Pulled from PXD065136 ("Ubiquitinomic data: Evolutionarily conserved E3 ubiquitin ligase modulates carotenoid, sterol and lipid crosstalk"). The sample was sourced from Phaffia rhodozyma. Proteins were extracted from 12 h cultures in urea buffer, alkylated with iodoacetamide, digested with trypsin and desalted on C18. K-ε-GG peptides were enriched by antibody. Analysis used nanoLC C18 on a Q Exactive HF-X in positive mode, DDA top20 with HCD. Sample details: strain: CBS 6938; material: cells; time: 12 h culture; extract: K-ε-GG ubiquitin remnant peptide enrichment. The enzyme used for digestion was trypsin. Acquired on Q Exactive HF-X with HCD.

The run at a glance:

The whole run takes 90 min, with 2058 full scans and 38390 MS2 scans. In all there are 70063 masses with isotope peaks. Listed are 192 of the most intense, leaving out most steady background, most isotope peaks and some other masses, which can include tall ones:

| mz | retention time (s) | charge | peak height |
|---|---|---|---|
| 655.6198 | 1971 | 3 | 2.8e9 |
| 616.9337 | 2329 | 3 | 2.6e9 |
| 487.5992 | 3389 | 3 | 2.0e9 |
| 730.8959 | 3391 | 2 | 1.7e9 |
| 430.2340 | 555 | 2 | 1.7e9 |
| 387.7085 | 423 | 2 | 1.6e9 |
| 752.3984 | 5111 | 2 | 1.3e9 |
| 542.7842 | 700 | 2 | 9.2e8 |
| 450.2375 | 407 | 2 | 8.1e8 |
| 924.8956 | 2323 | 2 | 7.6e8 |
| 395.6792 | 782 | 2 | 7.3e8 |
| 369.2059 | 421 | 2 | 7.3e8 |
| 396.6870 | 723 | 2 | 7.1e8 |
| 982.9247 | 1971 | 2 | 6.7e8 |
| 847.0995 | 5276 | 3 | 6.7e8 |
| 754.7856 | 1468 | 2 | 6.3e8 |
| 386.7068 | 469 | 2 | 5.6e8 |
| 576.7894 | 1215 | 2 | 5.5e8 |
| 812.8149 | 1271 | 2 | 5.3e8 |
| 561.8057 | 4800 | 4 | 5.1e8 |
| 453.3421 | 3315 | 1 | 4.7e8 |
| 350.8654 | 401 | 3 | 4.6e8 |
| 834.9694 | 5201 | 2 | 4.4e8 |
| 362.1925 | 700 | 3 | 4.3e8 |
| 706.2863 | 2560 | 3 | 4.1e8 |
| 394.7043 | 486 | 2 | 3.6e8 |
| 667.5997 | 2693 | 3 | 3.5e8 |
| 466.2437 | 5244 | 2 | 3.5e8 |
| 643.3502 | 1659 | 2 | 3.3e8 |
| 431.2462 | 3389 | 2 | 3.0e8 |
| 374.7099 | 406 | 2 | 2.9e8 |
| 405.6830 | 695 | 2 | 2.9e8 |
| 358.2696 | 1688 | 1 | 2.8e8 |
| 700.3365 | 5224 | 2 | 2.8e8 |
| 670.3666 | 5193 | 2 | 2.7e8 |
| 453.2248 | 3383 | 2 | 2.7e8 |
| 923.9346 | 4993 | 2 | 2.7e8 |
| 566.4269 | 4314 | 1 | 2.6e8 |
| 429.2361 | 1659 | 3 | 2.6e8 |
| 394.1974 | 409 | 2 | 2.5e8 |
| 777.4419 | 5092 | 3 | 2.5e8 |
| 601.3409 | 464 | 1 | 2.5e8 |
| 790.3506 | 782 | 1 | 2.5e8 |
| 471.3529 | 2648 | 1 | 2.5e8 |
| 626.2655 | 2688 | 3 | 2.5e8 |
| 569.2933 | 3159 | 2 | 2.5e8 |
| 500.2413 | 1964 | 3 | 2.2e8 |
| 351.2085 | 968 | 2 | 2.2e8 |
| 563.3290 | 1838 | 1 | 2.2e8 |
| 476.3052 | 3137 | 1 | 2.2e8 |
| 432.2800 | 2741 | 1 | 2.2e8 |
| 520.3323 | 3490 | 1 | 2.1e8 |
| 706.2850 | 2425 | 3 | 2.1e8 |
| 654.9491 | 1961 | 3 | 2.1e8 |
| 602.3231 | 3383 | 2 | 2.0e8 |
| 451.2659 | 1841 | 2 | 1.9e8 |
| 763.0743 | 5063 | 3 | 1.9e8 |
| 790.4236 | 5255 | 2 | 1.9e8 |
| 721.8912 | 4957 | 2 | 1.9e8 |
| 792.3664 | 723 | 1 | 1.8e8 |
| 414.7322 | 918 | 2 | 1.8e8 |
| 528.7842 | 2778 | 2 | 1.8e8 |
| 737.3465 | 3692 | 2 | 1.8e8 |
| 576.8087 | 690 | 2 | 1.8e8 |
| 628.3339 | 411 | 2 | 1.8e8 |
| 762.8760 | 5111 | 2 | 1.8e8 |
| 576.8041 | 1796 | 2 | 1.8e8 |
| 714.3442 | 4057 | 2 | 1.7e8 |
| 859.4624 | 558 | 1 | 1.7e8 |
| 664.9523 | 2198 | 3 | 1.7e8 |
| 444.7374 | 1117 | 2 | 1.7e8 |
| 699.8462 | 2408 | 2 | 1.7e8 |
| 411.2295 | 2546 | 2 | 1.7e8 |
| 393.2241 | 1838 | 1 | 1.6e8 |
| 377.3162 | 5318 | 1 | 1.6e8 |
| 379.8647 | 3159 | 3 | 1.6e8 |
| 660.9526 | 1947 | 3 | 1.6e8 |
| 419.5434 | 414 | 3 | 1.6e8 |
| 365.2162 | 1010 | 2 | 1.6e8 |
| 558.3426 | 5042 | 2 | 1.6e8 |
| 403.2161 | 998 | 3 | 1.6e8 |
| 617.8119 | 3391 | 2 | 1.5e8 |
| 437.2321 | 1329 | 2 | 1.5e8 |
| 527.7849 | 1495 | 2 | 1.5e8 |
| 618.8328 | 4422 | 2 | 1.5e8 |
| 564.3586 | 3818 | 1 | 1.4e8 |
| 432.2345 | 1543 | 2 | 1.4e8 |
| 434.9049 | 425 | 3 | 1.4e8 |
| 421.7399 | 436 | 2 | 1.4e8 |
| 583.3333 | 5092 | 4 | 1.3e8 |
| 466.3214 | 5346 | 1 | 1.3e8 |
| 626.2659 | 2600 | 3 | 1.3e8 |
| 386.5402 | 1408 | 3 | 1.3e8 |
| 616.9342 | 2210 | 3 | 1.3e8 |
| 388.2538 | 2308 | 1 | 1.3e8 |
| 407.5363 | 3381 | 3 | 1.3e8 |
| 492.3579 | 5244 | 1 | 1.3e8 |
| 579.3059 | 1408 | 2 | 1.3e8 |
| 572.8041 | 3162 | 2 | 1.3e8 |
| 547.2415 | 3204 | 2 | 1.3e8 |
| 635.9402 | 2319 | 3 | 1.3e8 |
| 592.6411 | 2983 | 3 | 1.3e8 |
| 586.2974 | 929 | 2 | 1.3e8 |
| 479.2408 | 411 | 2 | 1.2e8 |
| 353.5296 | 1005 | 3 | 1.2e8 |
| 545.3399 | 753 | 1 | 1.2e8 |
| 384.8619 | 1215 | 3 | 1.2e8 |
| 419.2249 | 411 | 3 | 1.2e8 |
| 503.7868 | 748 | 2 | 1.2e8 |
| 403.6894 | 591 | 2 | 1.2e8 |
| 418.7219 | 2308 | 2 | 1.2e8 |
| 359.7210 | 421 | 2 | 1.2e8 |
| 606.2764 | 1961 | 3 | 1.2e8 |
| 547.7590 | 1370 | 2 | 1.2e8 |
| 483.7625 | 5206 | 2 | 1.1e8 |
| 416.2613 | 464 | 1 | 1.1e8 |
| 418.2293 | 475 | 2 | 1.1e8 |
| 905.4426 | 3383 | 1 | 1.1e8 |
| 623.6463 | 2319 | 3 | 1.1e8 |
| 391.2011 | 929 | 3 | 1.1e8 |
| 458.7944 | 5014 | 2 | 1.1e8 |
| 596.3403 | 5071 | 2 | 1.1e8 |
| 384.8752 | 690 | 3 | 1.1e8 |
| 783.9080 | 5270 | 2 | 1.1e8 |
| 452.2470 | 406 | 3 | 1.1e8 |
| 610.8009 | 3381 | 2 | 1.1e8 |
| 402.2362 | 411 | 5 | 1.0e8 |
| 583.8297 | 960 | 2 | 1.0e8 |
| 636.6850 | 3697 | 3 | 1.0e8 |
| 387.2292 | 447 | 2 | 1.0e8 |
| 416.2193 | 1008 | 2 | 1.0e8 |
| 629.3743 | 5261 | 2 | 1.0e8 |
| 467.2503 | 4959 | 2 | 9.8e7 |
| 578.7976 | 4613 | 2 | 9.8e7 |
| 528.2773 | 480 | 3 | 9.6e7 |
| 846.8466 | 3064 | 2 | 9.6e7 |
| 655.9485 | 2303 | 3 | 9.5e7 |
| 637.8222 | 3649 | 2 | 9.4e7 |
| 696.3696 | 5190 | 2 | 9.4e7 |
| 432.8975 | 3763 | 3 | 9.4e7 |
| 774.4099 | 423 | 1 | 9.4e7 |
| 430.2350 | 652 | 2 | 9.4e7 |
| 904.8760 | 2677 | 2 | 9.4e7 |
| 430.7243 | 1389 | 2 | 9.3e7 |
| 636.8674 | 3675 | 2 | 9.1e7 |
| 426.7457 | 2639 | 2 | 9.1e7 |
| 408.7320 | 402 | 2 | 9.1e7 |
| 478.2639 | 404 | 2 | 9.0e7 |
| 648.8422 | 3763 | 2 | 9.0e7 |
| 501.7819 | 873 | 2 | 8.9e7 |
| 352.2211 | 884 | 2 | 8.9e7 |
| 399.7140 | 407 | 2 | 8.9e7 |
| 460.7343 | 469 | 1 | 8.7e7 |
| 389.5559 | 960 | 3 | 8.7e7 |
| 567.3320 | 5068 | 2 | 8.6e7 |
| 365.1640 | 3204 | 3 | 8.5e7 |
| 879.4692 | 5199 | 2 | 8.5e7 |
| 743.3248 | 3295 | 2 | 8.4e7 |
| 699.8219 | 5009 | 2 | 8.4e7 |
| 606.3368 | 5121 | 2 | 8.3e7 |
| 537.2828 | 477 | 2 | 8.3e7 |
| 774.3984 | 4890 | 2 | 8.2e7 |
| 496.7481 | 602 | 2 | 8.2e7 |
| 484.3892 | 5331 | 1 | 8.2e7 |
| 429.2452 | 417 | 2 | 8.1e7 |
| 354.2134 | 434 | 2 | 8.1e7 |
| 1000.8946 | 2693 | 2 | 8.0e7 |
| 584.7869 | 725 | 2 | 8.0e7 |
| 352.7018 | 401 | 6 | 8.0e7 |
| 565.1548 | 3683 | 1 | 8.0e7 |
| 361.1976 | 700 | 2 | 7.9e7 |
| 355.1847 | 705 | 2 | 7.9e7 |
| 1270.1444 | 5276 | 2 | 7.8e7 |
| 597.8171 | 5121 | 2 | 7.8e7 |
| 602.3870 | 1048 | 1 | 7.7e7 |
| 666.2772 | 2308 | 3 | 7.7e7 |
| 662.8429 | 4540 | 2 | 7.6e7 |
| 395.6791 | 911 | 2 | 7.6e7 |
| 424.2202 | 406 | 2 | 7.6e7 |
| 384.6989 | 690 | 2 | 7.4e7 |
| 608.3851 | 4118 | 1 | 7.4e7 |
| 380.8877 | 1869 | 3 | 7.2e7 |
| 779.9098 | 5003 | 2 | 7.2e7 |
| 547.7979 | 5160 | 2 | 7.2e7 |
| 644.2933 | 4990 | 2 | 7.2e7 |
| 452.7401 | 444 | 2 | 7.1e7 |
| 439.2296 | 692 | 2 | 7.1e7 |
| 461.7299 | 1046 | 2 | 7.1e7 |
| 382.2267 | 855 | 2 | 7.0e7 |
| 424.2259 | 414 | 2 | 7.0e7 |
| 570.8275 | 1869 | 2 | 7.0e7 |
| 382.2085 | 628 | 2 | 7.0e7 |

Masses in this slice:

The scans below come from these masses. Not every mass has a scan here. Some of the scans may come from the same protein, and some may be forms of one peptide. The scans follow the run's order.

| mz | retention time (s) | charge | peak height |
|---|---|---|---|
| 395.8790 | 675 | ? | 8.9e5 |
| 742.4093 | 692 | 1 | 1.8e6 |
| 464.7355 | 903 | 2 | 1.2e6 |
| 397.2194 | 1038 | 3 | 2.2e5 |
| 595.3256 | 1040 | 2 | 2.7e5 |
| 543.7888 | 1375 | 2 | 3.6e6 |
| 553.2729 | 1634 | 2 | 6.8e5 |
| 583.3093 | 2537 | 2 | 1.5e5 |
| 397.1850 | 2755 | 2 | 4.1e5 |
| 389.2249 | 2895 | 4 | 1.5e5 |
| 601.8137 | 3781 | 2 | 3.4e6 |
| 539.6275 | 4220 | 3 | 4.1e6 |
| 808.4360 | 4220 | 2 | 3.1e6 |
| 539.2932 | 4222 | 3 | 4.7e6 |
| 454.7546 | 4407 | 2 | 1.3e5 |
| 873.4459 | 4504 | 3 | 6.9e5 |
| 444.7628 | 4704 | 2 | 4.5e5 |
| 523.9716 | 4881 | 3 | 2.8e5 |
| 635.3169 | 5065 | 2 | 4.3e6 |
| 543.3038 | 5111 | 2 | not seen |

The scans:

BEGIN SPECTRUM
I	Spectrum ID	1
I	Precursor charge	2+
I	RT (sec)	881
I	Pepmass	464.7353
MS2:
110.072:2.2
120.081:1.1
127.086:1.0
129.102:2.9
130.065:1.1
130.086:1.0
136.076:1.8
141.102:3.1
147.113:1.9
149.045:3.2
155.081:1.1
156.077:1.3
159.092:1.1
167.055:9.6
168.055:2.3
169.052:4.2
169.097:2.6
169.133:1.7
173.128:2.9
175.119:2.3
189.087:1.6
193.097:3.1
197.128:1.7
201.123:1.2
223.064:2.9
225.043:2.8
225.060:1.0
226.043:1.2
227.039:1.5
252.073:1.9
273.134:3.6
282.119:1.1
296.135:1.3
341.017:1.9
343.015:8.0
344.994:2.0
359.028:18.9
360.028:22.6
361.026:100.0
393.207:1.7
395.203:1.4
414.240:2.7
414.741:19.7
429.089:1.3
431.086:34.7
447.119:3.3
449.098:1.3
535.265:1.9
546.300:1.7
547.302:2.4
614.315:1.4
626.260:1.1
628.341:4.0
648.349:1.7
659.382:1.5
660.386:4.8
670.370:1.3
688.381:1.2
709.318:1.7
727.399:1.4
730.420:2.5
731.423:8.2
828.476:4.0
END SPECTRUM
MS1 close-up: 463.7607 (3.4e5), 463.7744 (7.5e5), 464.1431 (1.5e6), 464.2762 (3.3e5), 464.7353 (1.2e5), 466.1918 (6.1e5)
Fragment matches:
147.11: y1 +K
628.34: y6
129.10: y1-H2O
130.09: y1-NH3
273.13: a2
110.07: H immonium
159.09: W immonium
Best candidate: NWGTHVSK
Estimated confidence: probable

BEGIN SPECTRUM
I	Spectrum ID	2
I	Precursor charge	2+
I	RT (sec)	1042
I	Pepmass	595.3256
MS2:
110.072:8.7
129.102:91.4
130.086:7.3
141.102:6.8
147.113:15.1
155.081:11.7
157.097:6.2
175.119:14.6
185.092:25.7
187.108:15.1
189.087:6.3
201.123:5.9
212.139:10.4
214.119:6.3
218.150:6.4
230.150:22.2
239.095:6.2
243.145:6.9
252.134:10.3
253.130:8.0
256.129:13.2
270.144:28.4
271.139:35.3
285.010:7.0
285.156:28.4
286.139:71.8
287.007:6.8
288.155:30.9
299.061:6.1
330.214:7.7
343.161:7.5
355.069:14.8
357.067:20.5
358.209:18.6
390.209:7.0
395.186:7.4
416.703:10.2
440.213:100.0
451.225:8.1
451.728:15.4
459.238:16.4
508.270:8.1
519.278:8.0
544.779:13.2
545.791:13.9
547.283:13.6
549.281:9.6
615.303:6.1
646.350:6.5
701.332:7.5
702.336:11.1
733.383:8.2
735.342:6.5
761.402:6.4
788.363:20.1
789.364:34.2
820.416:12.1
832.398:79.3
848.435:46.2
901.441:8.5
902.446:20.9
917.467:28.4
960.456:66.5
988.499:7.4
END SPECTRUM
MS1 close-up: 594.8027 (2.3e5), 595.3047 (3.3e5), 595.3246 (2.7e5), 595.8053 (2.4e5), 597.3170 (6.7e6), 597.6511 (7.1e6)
Fragment matches:
147.11: y1 +K
519.28: y5
761.40: y7 +IE
848.44: y8 +S
545.79: y9 2+ +K[GG]
129.10: y1-H2O
130.09: y1-NH3
Best candidate: VK[GG]SIESEGVK
Estimated confidence: probable
Probable second peptide in the scan: TKGAPGEGMVSR, 2+, precursor 595.30. Ions: y1 175.12, b2 230.15, b4 358.21, y5 549.28, y7 735.34, y8 832.40, y10 960.46

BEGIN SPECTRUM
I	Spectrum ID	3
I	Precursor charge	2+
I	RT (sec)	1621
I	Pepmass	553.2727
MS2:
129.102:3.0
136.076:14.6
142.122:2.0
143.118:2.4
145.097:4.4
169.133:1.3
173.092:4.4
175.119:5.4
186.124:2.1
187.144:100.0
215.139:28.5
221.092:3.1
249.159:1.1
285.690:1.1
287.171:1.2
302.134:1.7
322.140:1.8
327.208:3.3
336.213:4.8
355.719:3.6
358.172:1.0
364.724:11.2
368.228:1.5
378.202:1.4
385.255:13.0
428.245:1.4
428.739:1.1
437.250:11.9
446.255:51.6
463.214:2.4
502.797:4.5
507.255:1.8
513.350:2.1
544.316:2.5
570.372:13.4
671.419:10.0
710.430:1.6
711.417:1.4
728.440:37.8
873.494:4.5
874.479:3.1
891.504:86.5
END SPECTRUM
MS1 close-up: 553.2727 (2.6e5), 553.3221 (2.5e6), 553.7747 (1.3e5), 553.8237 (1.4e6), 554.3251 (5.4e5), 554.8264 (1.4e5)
Fragment matches: -
Best candidate: no reliable match

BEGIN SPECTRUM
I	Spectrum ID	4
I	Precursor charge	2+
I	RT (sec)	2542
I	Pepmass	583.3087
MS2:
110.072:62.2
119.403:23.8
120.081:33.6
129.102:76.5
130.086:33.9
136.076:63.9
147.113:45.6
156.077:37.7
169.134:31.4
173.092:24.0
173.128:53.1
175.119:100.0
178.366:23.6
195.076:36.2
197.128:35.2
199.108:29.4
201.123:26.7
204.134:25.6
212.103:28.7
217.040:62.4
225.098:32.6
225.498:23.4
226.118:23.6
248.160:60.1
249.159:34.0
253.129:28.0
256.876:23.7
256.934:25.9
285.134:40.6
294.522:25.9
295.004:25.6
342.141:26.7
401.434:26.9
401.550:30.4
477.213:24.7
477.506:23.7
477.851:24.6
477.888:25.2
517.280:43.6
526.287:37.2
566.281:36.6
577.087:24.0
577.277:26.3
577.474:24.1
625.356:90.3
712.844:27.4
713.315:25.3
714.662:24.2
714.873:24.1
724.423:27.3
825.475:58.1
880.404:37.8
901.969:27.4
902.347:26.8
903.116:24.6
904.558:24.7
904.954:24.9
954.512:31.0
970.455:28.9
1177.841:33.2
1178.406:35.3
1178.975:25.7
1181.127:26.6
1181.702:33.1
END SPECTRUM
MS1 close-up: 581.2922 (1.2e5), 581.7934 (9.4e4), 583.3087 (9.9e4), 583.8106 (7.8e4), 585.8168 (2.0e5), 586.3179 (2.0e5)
Fragment matches:
147.11: y1 +K
248.16: y2 +T
625.36: y5 +YTI
724.42: y6 +V
825.48: y7 +T
954.51: y8 +E
526.29: y9 2+ +P
212.10: b2 +NP
129.10: y1-H2O
130.09: y1-NH3
517.28: y9-H2O 2+
195.08: b2-NH3
136.08: Y immonium
Best candidate: NPETVYTITK
Estimated confidence: secure

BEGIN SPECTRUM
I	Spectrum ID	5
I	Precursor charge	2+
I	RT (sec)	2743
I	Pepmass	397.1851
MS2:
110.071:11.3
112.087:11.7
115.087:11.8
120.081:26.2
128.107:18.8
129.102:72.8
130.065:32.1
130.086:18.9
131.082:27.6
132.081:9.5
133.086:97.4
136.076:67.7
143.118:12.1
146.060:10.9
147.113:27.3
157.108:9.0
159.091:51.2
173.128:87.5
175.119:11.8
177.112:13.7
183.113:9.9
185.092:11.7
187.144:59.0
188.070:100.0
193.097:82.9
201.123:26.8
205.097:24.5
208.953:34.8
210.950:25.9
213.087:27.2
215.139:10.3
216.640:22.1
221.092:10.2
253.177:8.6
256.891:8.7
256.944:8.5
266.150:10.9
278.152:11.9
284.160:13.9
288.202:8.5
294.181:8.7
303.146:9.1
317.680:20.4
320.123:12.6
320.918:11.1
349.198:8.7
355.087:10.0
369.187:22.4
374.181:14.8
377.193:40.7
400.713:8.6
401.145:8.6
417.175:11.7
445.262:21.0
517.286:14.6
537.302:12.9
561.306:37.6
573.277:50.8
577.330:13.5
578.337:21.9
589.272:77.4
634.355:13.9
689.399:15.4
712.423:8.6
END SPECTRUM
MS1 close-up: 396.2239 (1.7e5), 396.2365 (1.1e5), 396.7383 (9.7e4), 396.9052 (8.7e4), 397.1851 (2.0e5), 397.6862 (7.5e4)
Fragment matches: -
Best candidate: unassigned

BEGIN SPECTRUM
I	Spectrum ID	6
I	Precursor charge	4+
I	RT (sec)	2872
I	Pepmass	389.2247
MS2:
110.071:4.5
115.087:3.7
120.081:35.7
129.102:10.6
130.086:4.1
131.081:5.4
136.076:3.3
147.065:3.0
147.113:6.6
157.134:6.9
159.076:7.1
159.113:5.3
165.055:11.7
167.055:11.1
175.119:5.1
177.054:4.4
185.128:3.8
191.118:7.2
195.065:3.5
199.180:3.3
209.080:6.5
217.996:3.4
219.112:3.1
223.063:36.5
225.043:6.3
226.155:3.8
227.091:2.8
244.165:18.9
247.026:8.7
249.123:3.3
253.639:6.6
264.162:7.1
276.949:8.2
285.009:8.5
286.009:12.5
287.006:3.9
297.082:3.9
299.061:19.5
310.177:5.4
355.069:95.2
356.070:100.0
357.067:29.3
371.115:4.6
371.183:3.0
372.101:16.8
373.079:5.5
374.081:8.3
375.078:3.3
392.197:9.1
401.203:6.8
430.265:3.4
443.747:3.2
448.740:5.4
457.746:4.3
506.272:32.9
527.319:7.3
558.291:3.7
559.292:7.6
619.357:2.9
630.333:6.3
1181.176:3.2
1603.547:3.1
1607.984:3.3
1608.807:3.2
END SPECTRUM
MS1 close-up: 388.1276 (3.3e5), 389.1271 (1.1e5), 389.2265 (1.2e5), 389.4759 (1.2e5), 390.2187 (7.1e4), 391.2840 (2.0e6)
Fragment matches:
147.11: y1 +K
244.17: y2 +P
430.27: y4 +SV
527.32: y5 +P
264.16: y5 2+
185.13: b2 +LA
401.20: b8 2+
457.75: b9 2+ +L
129.10: y1-H2O
130.09: y1-NH3
226.16: y2-H2O
392.20: b8-H2O 2+
448.74: b9-H2O 2+
157.13: a2
110.07: H immonium
Best candidate: LAGTHHPSLIPSVPK
Estimated confidence: probable

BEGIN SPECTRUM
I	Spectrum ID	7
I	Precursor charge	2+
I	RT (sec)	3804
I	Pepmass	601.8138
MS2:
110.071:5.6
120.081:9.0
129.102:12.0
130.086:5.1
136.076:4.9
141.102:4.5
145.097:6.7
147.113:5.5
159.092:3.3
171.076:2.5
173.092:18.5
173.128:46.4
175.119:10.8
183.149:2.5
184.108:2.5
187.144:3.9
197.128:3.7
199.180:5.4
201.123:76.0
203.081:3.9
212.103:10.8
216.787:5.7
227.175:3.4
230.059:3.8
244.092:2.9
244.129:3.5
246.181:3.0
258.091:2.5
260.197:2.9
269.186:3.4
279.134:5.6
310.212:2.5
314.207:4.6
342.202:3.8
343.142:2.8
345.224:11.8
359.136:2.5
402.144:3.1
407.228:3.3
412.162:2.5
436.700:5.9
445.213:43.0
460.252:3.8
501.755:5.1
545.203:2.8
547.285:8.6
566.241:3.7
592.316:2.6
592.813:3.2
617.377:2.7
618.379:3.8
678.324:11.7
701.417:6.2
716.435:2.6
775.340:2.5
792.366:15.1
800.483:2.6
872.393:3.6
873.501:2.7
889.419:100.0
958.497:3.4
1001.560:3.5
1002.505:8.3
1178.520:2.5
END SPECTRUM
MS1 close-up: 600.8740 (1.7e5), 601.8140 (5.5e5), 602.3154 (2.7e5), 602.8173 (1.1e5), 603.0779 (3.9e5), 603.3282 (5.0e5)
Fragment matches:
175.12: y1 +R
345.22: y3 +VA
460.25: y4 +D
547.29: y5 +S
678.32: y6 +M
792.37: y7 +N
889.42: y8 +P
445.21: y8 2+
1002.51: y9 +I
501.76: y9 2+
201.12: b2 +TV
314.21: b3 +I
775.34: y7-NH3
872.39: y8-NH3
436.70: y8-NH3 2+
173.13: a2
592.81: precursor-H2O 2+
184.11: int(PN-CO)
212.10: int(PN)
310.21: int(VIP)
343.14: int(PNM)
545.20: int(PNMSD)
Best candidate: TVIPNMSDVAR
Estimated confidence: secure

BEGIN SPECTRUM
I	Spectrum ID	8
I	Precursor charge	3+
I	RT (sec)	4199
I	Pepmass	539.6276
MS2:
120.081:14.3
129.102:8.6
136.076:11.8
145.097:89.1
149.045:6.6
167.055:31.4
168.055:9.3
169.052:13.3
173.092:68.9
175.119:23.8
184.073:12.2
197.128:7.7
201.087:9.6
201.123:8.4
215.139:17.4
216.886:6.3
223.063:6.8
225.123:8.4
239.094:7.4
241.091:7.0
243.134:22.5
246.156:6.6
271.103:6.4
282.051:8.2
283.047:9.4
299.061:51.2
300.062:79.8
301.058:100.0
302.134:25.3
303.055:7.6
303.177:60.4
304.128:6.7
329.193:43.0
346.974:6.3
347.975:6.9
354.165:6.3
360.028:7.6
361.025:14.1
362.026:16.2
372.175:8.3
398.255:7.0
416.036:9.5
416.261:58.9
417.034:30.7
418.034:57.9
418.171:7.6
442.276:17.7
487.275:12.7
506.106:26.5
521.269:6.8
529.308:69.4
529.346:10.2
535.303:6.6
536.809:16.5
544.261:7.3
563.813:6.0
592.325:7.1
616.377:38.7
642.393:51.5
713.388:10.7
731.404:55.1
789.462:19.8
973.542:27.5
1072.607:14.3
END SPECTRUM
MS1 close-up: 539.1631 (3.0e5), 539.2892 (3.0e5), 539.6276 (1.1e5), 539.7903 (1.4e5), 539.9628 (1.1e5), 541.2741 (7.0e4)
Fragment matches:
175.12: y1 +R
246.16: y2 +A
303.18: y3 +G
416.26: y4 +L
529.35: y5 +L
616.38: y6 +S
731.40: y7 +D
973.54: y8 +K[GG]
487.28: y8 2+
1072.61: y9 +V
536.81: y9 2+
173.09: b2 +TA
302.13: b3 +E
544.26: b5 +LE
713.39: y7-H2O
592.33: y10-H2O 2+
145.10: a2
354.17: int(ELE-H2O)
372.18: int(ELE)
Best candidate: TAELEVK[GG]DSLLGAR via the M+1 peak
Estimated confidence: secure

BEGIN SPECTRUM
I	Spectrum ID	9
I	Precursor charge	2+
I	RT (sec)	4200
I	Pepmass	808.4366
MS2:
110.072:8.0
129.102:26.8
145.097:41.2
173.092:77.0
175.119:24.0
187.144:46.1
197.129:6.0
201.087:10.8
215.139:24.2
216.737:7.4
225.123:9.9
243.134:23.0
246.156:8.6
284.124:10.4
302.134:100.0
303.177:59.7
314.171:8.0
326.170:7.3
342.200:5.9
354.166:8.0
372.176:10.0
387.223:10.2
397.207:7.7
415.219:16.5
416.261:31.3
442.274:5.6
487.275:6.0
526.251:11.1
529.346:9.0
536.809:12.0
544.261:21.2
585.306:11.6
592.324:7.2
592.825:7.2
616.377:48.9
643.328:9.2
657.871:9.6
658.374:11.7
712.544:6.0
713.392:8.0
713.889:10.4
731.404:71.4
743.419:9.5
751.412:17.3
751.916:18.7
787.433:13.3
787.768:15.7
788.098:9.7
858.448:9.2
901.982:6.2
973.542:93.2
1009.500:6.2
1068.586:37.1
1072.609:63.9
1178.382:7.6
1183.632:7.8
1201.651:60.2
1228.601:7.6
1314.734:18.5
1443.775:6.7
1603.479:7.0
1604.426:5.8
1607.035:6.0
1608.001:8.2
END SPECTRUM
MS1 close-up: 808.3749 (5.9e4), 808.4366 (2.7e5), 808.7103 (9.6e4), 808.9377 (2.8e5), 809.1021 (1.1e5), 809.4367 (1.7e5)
Fragment matches:
175.12: y1 +R
246.16: y2 +A
303.18: y3 +G
416.26: y4 +L
529.35: y5 +L
616.38: y6 +S
731.40: y7 +D
973.54: y8 +K[GG]
487.28: y8 2+
1072.61: y9 +V
536.81: y9 2+
1201.65: y10 +E
1314.73: y11 +L
657.87: y11 2+
1443.78: y12 +E
173.09: b2 +TA
302.13: b3 +E
415.22: b4 +L
544.26: b5 +E
643.33: b6 +V
713.39: y7-H2O
1183.63: y10-H2O
592.32: y10-H2O 2+
284.12: b3-H2O
397.21: b4-H2O
526.25: b5-H2O
145.10: a2
387.22: a4
201.09: int(AE)
215.14: int(EL-CO)
225.12: int(EL-H2O)
243.13: int(EL)
314.17: int(AEL)
342.20: int(LEV)
354.17: int(ELE-H2O)
372.18: int(ELE)
592.83: y10-H2O 2+ isotope
658.37: y11 2+ isotope
Best candidate: TAELEVK[GG]DSLLGAR
Estimated confidence: secure

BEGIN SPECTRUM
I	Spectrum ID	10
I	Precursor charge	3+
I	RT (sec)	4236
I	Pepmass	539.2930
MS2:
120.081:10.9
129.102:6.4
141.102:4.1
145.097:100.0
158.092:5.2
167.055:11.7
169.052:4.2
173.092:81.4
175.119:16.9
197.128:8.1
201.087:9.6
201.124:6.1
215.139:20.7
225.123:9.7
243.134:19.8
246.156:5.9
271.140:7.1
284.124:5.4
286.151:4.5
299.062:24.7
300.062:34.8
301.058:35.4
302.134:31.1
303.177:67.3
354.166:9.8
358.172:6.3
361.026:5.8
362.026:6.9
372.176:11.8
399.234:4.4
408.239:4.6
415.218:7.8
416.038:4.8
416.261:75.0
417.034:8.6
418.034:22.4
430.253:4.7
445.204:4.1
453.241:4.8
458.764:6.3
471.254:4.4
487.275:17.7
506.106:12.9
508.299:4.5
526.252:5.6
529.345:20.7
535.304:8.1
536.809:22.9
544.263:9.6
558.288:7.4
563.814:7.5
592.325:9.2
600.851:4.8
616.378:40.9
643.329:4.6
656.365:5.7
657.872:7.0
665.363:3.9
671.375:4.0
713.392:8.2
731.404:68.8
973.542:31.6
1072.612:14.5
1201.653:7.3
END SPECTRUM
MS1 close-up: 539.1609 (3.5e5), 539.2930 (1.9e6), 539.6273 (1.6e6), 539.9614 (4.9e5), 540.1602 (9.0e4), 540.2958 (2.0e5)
The same neutral mass as scan 9, at another charge. Recurring here: scan 9's y6, y7, y8, y8 2+, y9, y9 2+, y10 and y11 2+.
Fragment matches:
175.12: y1 +R
246.16: y2 +A
303.18: y3 +G
416.26: y4 +L
529.35: y5 +L
616.38: y6 +S
731.40: y7 +D
973.54: y8 +K[GG]
487.28: y8 2+
1072.61: y9 +V
536.81: y9 2+
1201.65: y10 +E
657.87: y11 2+ +L
173.09: b2 +TA
302.13: b3 +E
415.22: b4 +L
544.26: b5 +E
643.33: b6 +V
158.09: y1-NH3
286.15: y3-NH3
399.23: y4-NH3
713.39: y7-H2O
592.33: y10-H2O 2+
284.12: b3-H2O
526.25: b5-H2O
145.10: a2
201.09: int(AE)
201.12: int(SL)
215.14: int(EL-CO)
225.12: int(EL-H2O)
243.13: int(EL)
354.17: int(ELE-H2O)
358.17: int(K[GG]D)
372.18: int(ELE)
445.20: int(K[GG]DS)
471.25: int(EVK[GG])
558.29: int(K[GG]DSL)
Best candidate: TAELEVK[GG]DSLLGAR
Estimated confidence: secure

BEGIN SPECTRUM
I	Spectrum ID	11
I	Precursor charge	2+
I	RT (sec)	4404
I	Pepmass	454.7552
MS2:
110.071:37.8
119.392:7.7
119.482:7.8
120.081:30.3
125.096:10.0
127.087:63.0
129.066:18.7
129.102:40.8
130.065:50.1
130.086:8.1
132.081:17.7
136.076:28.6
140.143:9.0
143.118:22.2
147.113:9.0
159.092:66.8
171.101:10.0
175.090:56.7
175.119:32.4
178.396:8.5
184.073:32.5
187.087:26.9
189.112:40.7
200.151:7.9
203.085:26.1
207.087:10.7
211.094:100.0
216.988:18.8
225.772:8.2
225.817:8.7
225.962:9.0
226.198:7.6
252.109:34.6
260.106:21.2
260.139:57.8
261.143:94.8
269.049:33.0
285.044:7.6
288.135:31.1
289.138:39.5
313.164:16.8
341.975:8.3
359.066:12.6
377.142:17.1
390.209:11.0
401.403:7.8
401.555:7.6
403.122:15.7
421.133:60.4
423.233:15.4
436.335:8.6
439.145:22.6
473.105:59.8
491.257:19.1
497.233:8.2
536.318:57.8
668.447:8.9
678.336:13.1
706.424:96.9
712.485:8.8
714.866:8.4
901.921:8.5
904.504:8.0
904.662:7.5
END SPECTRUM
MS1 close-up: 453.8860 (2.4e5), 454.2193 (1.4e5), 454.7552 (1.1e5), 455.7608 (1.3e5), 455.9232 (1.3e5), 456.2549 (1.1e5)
Fragment matches:
175.12: y1 +R
423.23: y3 +TF
536.32: y4 +I
706.42: y6 +GI
203.09: b2 +AM
260.11: b3 +G
175.09: a2
120.08: F immonium
Best candidate: AMGIITFR
Estimated confidence: probable

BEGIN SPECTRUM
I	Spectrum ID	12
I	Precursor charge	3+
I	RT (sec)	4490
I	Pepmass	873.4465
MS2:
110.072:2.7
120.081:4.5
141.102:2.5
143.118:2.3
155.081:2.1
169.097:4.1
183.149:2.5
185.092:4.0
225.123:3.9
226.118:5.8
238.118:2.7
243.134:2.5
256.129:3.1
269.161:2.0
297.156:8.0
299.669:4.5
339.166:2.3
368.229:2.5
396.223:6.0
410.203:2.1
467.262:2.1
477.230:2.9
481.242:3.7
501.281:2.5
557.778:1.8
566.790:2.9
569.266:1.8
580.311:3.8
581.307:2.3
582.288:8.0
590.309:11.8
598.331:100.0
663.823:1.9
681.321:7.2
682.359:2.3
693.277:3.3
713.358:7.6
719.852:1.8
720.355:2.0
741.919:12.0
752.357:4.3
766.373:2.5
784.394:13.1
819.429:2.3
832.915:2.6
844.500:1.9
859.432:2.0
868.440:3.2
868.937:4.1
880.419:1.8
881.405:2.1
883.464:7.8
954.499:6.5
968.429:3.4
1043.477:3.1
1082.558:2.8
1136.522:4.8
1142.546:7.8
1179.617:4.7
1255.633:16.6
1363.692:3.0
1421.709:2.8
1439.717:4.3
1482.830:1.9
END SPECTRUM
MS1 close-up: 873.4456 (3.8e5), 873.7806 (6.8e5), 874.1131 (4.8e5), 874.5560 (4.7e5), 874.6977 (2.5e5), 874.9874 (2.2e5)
Fragment matches:
501.28: y5
598.33: y6 +P
299.67: y6 2+
713.36: y7 +D
784.39: y8 +A
883.46: y9 +V
954.50: y10 +A
1082.56: y12 +GA
1179.62: y13 +P
590.31: y13 2+
1363.69: y15 +PS
243.13: b2 +[Acetyl]-SL
880.42: b6
1043.48: b7 +Y
1142.55: b8 +V
1255.63: b9 +L
1439.72: b11 +PS
720.36: b11 2+
832.92: b14 2+ +PGA
868.44: b15 2+ +A
581.31: y6-NH3
225.12: b2-H2O
1421.71: b11-H2O
859.43: b15-H2O 2+
141.10: int(PA-CO)
155.08: int(PG)
169.10: int(PA)
185.09: int(PS)
226.12: int(PGA)
297.16: int(PGAA)
339.17: int(PSPG)
396.22: int(PGAAV)
410.20: int(PSPGA)
467.26: int(PGAAVA)
481.24: int(PSPGAA)
110.07: H immonium
868.94: b15 2+ isotope
Best candidate: [Acetyl]-SLEEK[GG]HYVLPSPGAAVADPPAASR
Estimated confidence: secure

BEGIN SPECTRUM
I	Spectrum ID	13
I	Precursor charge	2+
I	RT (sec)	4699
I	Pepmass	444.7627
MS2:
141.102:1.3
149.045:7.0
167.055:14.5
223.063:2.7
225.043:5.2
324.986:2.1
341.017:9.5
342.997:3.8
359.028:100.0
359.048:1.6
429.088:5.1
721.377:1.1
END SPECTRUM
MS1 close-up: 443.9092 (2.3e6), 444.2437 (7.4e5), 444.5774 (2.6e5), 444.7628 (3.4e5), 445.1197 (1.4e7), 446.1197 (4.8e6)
Fragment matches: -
Best candidate: LWILESK
Estimated confidence: uncertain

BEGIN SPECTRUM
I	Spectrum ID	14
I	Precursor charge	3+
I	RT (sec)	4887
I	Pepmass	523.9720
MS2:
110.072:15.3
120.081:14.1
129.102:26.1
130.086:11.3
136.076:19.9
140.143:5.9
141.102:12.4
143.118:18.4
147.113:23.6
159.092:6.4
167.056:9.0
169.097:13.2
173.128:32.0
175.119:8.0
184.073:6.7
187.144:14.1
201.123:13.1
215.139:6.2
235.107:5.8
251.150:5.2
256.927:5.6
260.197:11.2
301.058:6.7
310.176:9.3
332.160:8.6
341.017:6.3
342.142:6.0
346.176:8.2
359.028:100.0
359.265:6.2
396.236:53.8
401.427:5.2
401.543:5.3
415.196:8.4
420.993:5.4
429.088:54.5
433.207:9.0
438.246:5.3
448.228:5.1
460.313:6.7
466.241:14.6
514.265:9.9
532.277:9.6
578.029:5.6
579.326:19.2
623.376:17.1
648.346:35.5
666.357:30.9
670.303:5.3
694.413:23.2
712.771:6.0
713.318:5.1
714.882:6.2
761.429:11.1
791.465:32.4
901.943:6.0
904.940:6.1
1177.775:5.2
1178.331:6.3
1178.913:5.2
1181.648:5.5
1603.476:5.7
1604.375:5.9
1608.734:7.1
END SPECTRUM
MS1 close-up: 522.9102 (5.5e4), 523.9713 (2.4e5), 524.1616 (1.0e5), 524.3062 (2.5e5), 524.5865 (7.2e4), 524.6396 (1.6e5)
Fragment matches:
147.11: y1 +K
260.20: y2 +L
359.27: y3 +V
460.31: y4 +T
623.38: y5 +Y
694.41: y6 +A
791.47: y7 +P
396.24: y7 2+
201.12: b2 +SL
466.24: b4 +QH
579.33: b5 +L
666.36: b6 +S
129.10: y1-H2O
130.09: y1-NH3
448.23: b4-H2O
648.35: b6-H2O
761.43: b7-H2O
173.13: a2
438.25: a4
141.10: int(PA-CO)
169.10: int(PA)
235.11: int(AY)
251.15: int(HL)
332.16: int(PAY)
433.21: int(PAYT)
532.28: int(PAYTV)
110.07: H immonium
136.08: Y immonium
Best candidate: SLQHLSIPAYTVLK
Estimated confidence: secure

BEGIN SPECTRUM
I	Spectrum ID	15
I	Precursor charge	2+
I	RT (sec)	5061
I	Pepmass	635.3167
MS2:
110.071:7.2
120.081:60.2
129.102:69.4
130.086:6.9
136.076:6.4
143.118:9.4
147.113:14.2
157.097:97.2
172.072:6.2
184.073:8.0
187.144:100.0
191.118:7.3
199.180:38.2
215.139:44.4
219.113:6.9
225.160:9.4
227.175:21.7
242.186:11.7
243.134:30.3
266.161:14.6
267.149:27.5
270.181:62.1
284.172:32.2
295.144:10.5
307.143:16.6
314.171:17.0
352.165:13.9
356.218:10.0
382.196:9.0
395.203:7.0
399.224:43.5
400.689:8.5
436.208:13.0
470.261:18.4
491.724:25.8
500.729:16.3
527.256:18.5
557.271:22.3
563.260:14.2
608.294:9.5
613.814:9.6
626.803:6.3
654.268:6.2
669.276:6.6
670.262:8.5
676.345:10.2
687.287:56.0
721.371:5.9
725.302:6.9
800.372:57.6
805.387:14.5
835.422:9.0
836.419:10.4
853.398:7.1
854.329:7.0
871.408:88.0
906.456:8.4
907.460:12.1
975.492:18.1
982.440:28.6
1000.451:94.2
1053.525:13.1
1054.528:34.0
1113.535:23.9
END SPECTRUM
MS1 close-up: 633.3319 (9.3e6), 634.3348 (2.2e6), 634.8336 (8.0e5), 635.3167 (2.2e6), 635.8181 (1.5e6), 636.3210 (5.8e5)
Fragment matches:
147.11: y1 +K
307.14: y2 +C[Carbamidomethyl]
563.26: y5 +GAQ
676.35: y6 +L
805.39: y7 +E
975.49: y9 +GI
295.14: b2 +FF
352.17: b3 +G
129.10: y1-H2O
130.09: y1-NH3
267.15: a2
626.80: precursor-NH3 2+
120.08: F immonium
Best candidate: FFGIELGAQC[Carbamidomethyl]K
Estimated confidence: probable

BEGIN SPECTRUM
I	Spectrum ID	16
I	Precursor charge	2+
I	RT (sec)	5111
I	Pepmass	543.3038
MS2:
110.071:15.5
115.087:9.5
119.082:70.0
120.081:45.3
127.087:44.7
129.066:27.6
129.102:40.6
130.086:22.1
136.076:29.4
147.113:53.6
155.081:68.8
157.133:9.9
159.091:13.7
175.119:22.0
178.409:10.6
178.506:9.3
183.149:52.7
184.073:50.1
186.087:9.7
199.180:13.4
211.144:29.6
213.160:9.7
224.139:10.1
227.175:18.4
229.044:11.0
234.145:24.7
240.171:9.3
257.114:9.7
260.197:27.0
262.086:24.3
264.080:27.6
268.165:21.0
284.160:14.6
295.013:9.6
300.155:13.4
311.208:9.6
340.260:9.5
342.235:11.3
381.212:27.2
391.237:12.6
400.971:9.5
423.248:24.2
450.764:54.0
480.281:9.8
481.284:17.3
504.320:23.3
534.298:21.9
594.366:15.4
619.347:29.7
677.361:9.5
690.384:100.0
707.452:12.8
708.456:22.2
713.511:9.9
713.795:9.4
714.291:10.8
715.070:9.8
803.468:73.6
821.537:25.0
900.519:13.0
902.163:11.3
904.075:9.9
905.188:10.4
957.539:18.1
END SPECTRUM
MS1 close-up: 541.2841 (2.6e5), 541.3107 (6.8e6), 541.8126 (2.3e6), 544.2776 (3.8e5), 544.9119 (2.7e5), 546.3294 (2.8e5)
Fragment matches:
147.11: y1 +K
260.20: y2 +L
391.24: y3 +M
504.32: y4 +L
619.35: y5 +D
690.38: y6 +A
803.47: y7 +L
900.52: y8 +P
450.76: y8 2+
957.54: y9 +G
129.07: b2 +GA
186.09: b3 +G
129.10: y1-H2O
130.09: y1-NH3
677.36: b8-H2O
534.30: precursor-H2O 2+
268.17: int(GPL)
300.16: int(LAD)
Best candidate: GAGPLADLMLK
Estimated confidence: secure

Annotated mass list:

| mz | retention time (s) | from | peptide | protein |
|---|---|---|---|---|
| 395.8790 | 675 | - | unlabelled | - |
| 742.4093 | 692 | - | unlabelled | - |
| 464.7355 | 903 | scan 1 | NWGTHVSK | Translation initiation factor 5 (EIF-5) (A0A0F7SYM7) |
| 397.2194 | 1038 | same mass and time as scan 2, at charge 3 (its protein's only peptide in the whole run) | VK[GG]SIESEGVK | Ras-domain-containing protein (A0A0F7SW24) (rests on one peptide) |
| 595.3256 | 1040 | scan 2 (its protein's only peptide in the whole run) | VK[GG]SIESEGVK | Ras-domain-containing protein (A0A0F7SW24) (rests on one peptide) |
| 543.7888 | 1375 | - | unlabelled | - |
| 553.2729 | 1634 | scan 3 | unlabelled | - |
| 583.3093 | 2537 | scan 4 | NPETVYTITK | Translation initiation factor 5 (EIF-5) (A0A0F7SYM7) |
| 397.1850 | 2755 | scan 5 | unlabelled | - |
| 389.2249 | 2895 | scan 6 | LAGTHHPSLIPSVPK | Translation initiation factor 5 (EIF-5) (A0A0F7SYM7) |
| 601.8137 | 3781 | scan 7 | TVIPNMSDVAR | Translation initiation factor 5 (EIF-5) (A0A0F7SYM7) |
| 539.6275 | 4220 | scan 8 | TAELEVK[GG]DSLLGAR via the M+1 peak | GDP-mannose transporter (A0A0F7SI83) |
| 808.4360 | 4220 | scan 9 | TAELEVK[GG]DSLLGAR | GDP-mannose transporter (A0A0F7SI83) |
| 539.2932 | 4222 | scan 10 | TAELEVK[GG]DSLLGAR | GDP-mannose transporter (A0A0F7SI83) |
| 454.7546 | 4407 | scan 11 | AMGIITFR | GDP-mannose transporter (A0A0F7SI83) |
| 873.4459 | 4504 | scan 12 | [Acetyl]-SLEEK[GG]HYVLPSPGAAVADPPAASR | Carboxypeptidase s (A0A0F7SYC9) |
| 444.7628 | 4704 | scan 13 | LWILESK (uncertain) | Translation initiation factor 5 (EIF-5) (A0A0F7SYM7), if the peptide is right |
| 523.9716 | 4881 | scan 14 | SLQHLSIPAYTVLK | GDP-mannose transporter (A0A0F7SI83) |
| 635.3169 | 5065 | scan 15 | FFGIELGAQC[Carbamidomethyl]K | Translation initiation factor 5 (EIF-5) (A0A0F7SYM7) |
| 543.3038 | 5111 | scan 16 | GAGPLADLMLK | Carboxypeptidase s (A0A0F7SYC9) |

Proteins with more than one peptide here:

- Scans 1, 4, 6, 7 and 15: 5 peptides of Translation initiation factor 5 (EIF-5) (A0A0F7SYM7, Phaffia rhodozyma). These scans cover residues 35-45, 57-67, 105-114, 350-364 and 382-389 of its 422 residues. Scan 13 may belong here too.
- Scans 8, 9, 10, 11 and 14: 3 peptides of GDP-mannose transporter (A0A0F7SI83, Phaffia rhodozyma). These scans cover residues 25-38, 102-109 and 136-149 of its 381 residues.
- Scans 12 and 16: 2 peptides of Carboxypeptidase s (A0A0F7SYC9, Phaffia rhodozyma). These scans cover residues 2-25 and 263-273 of its 614 residues.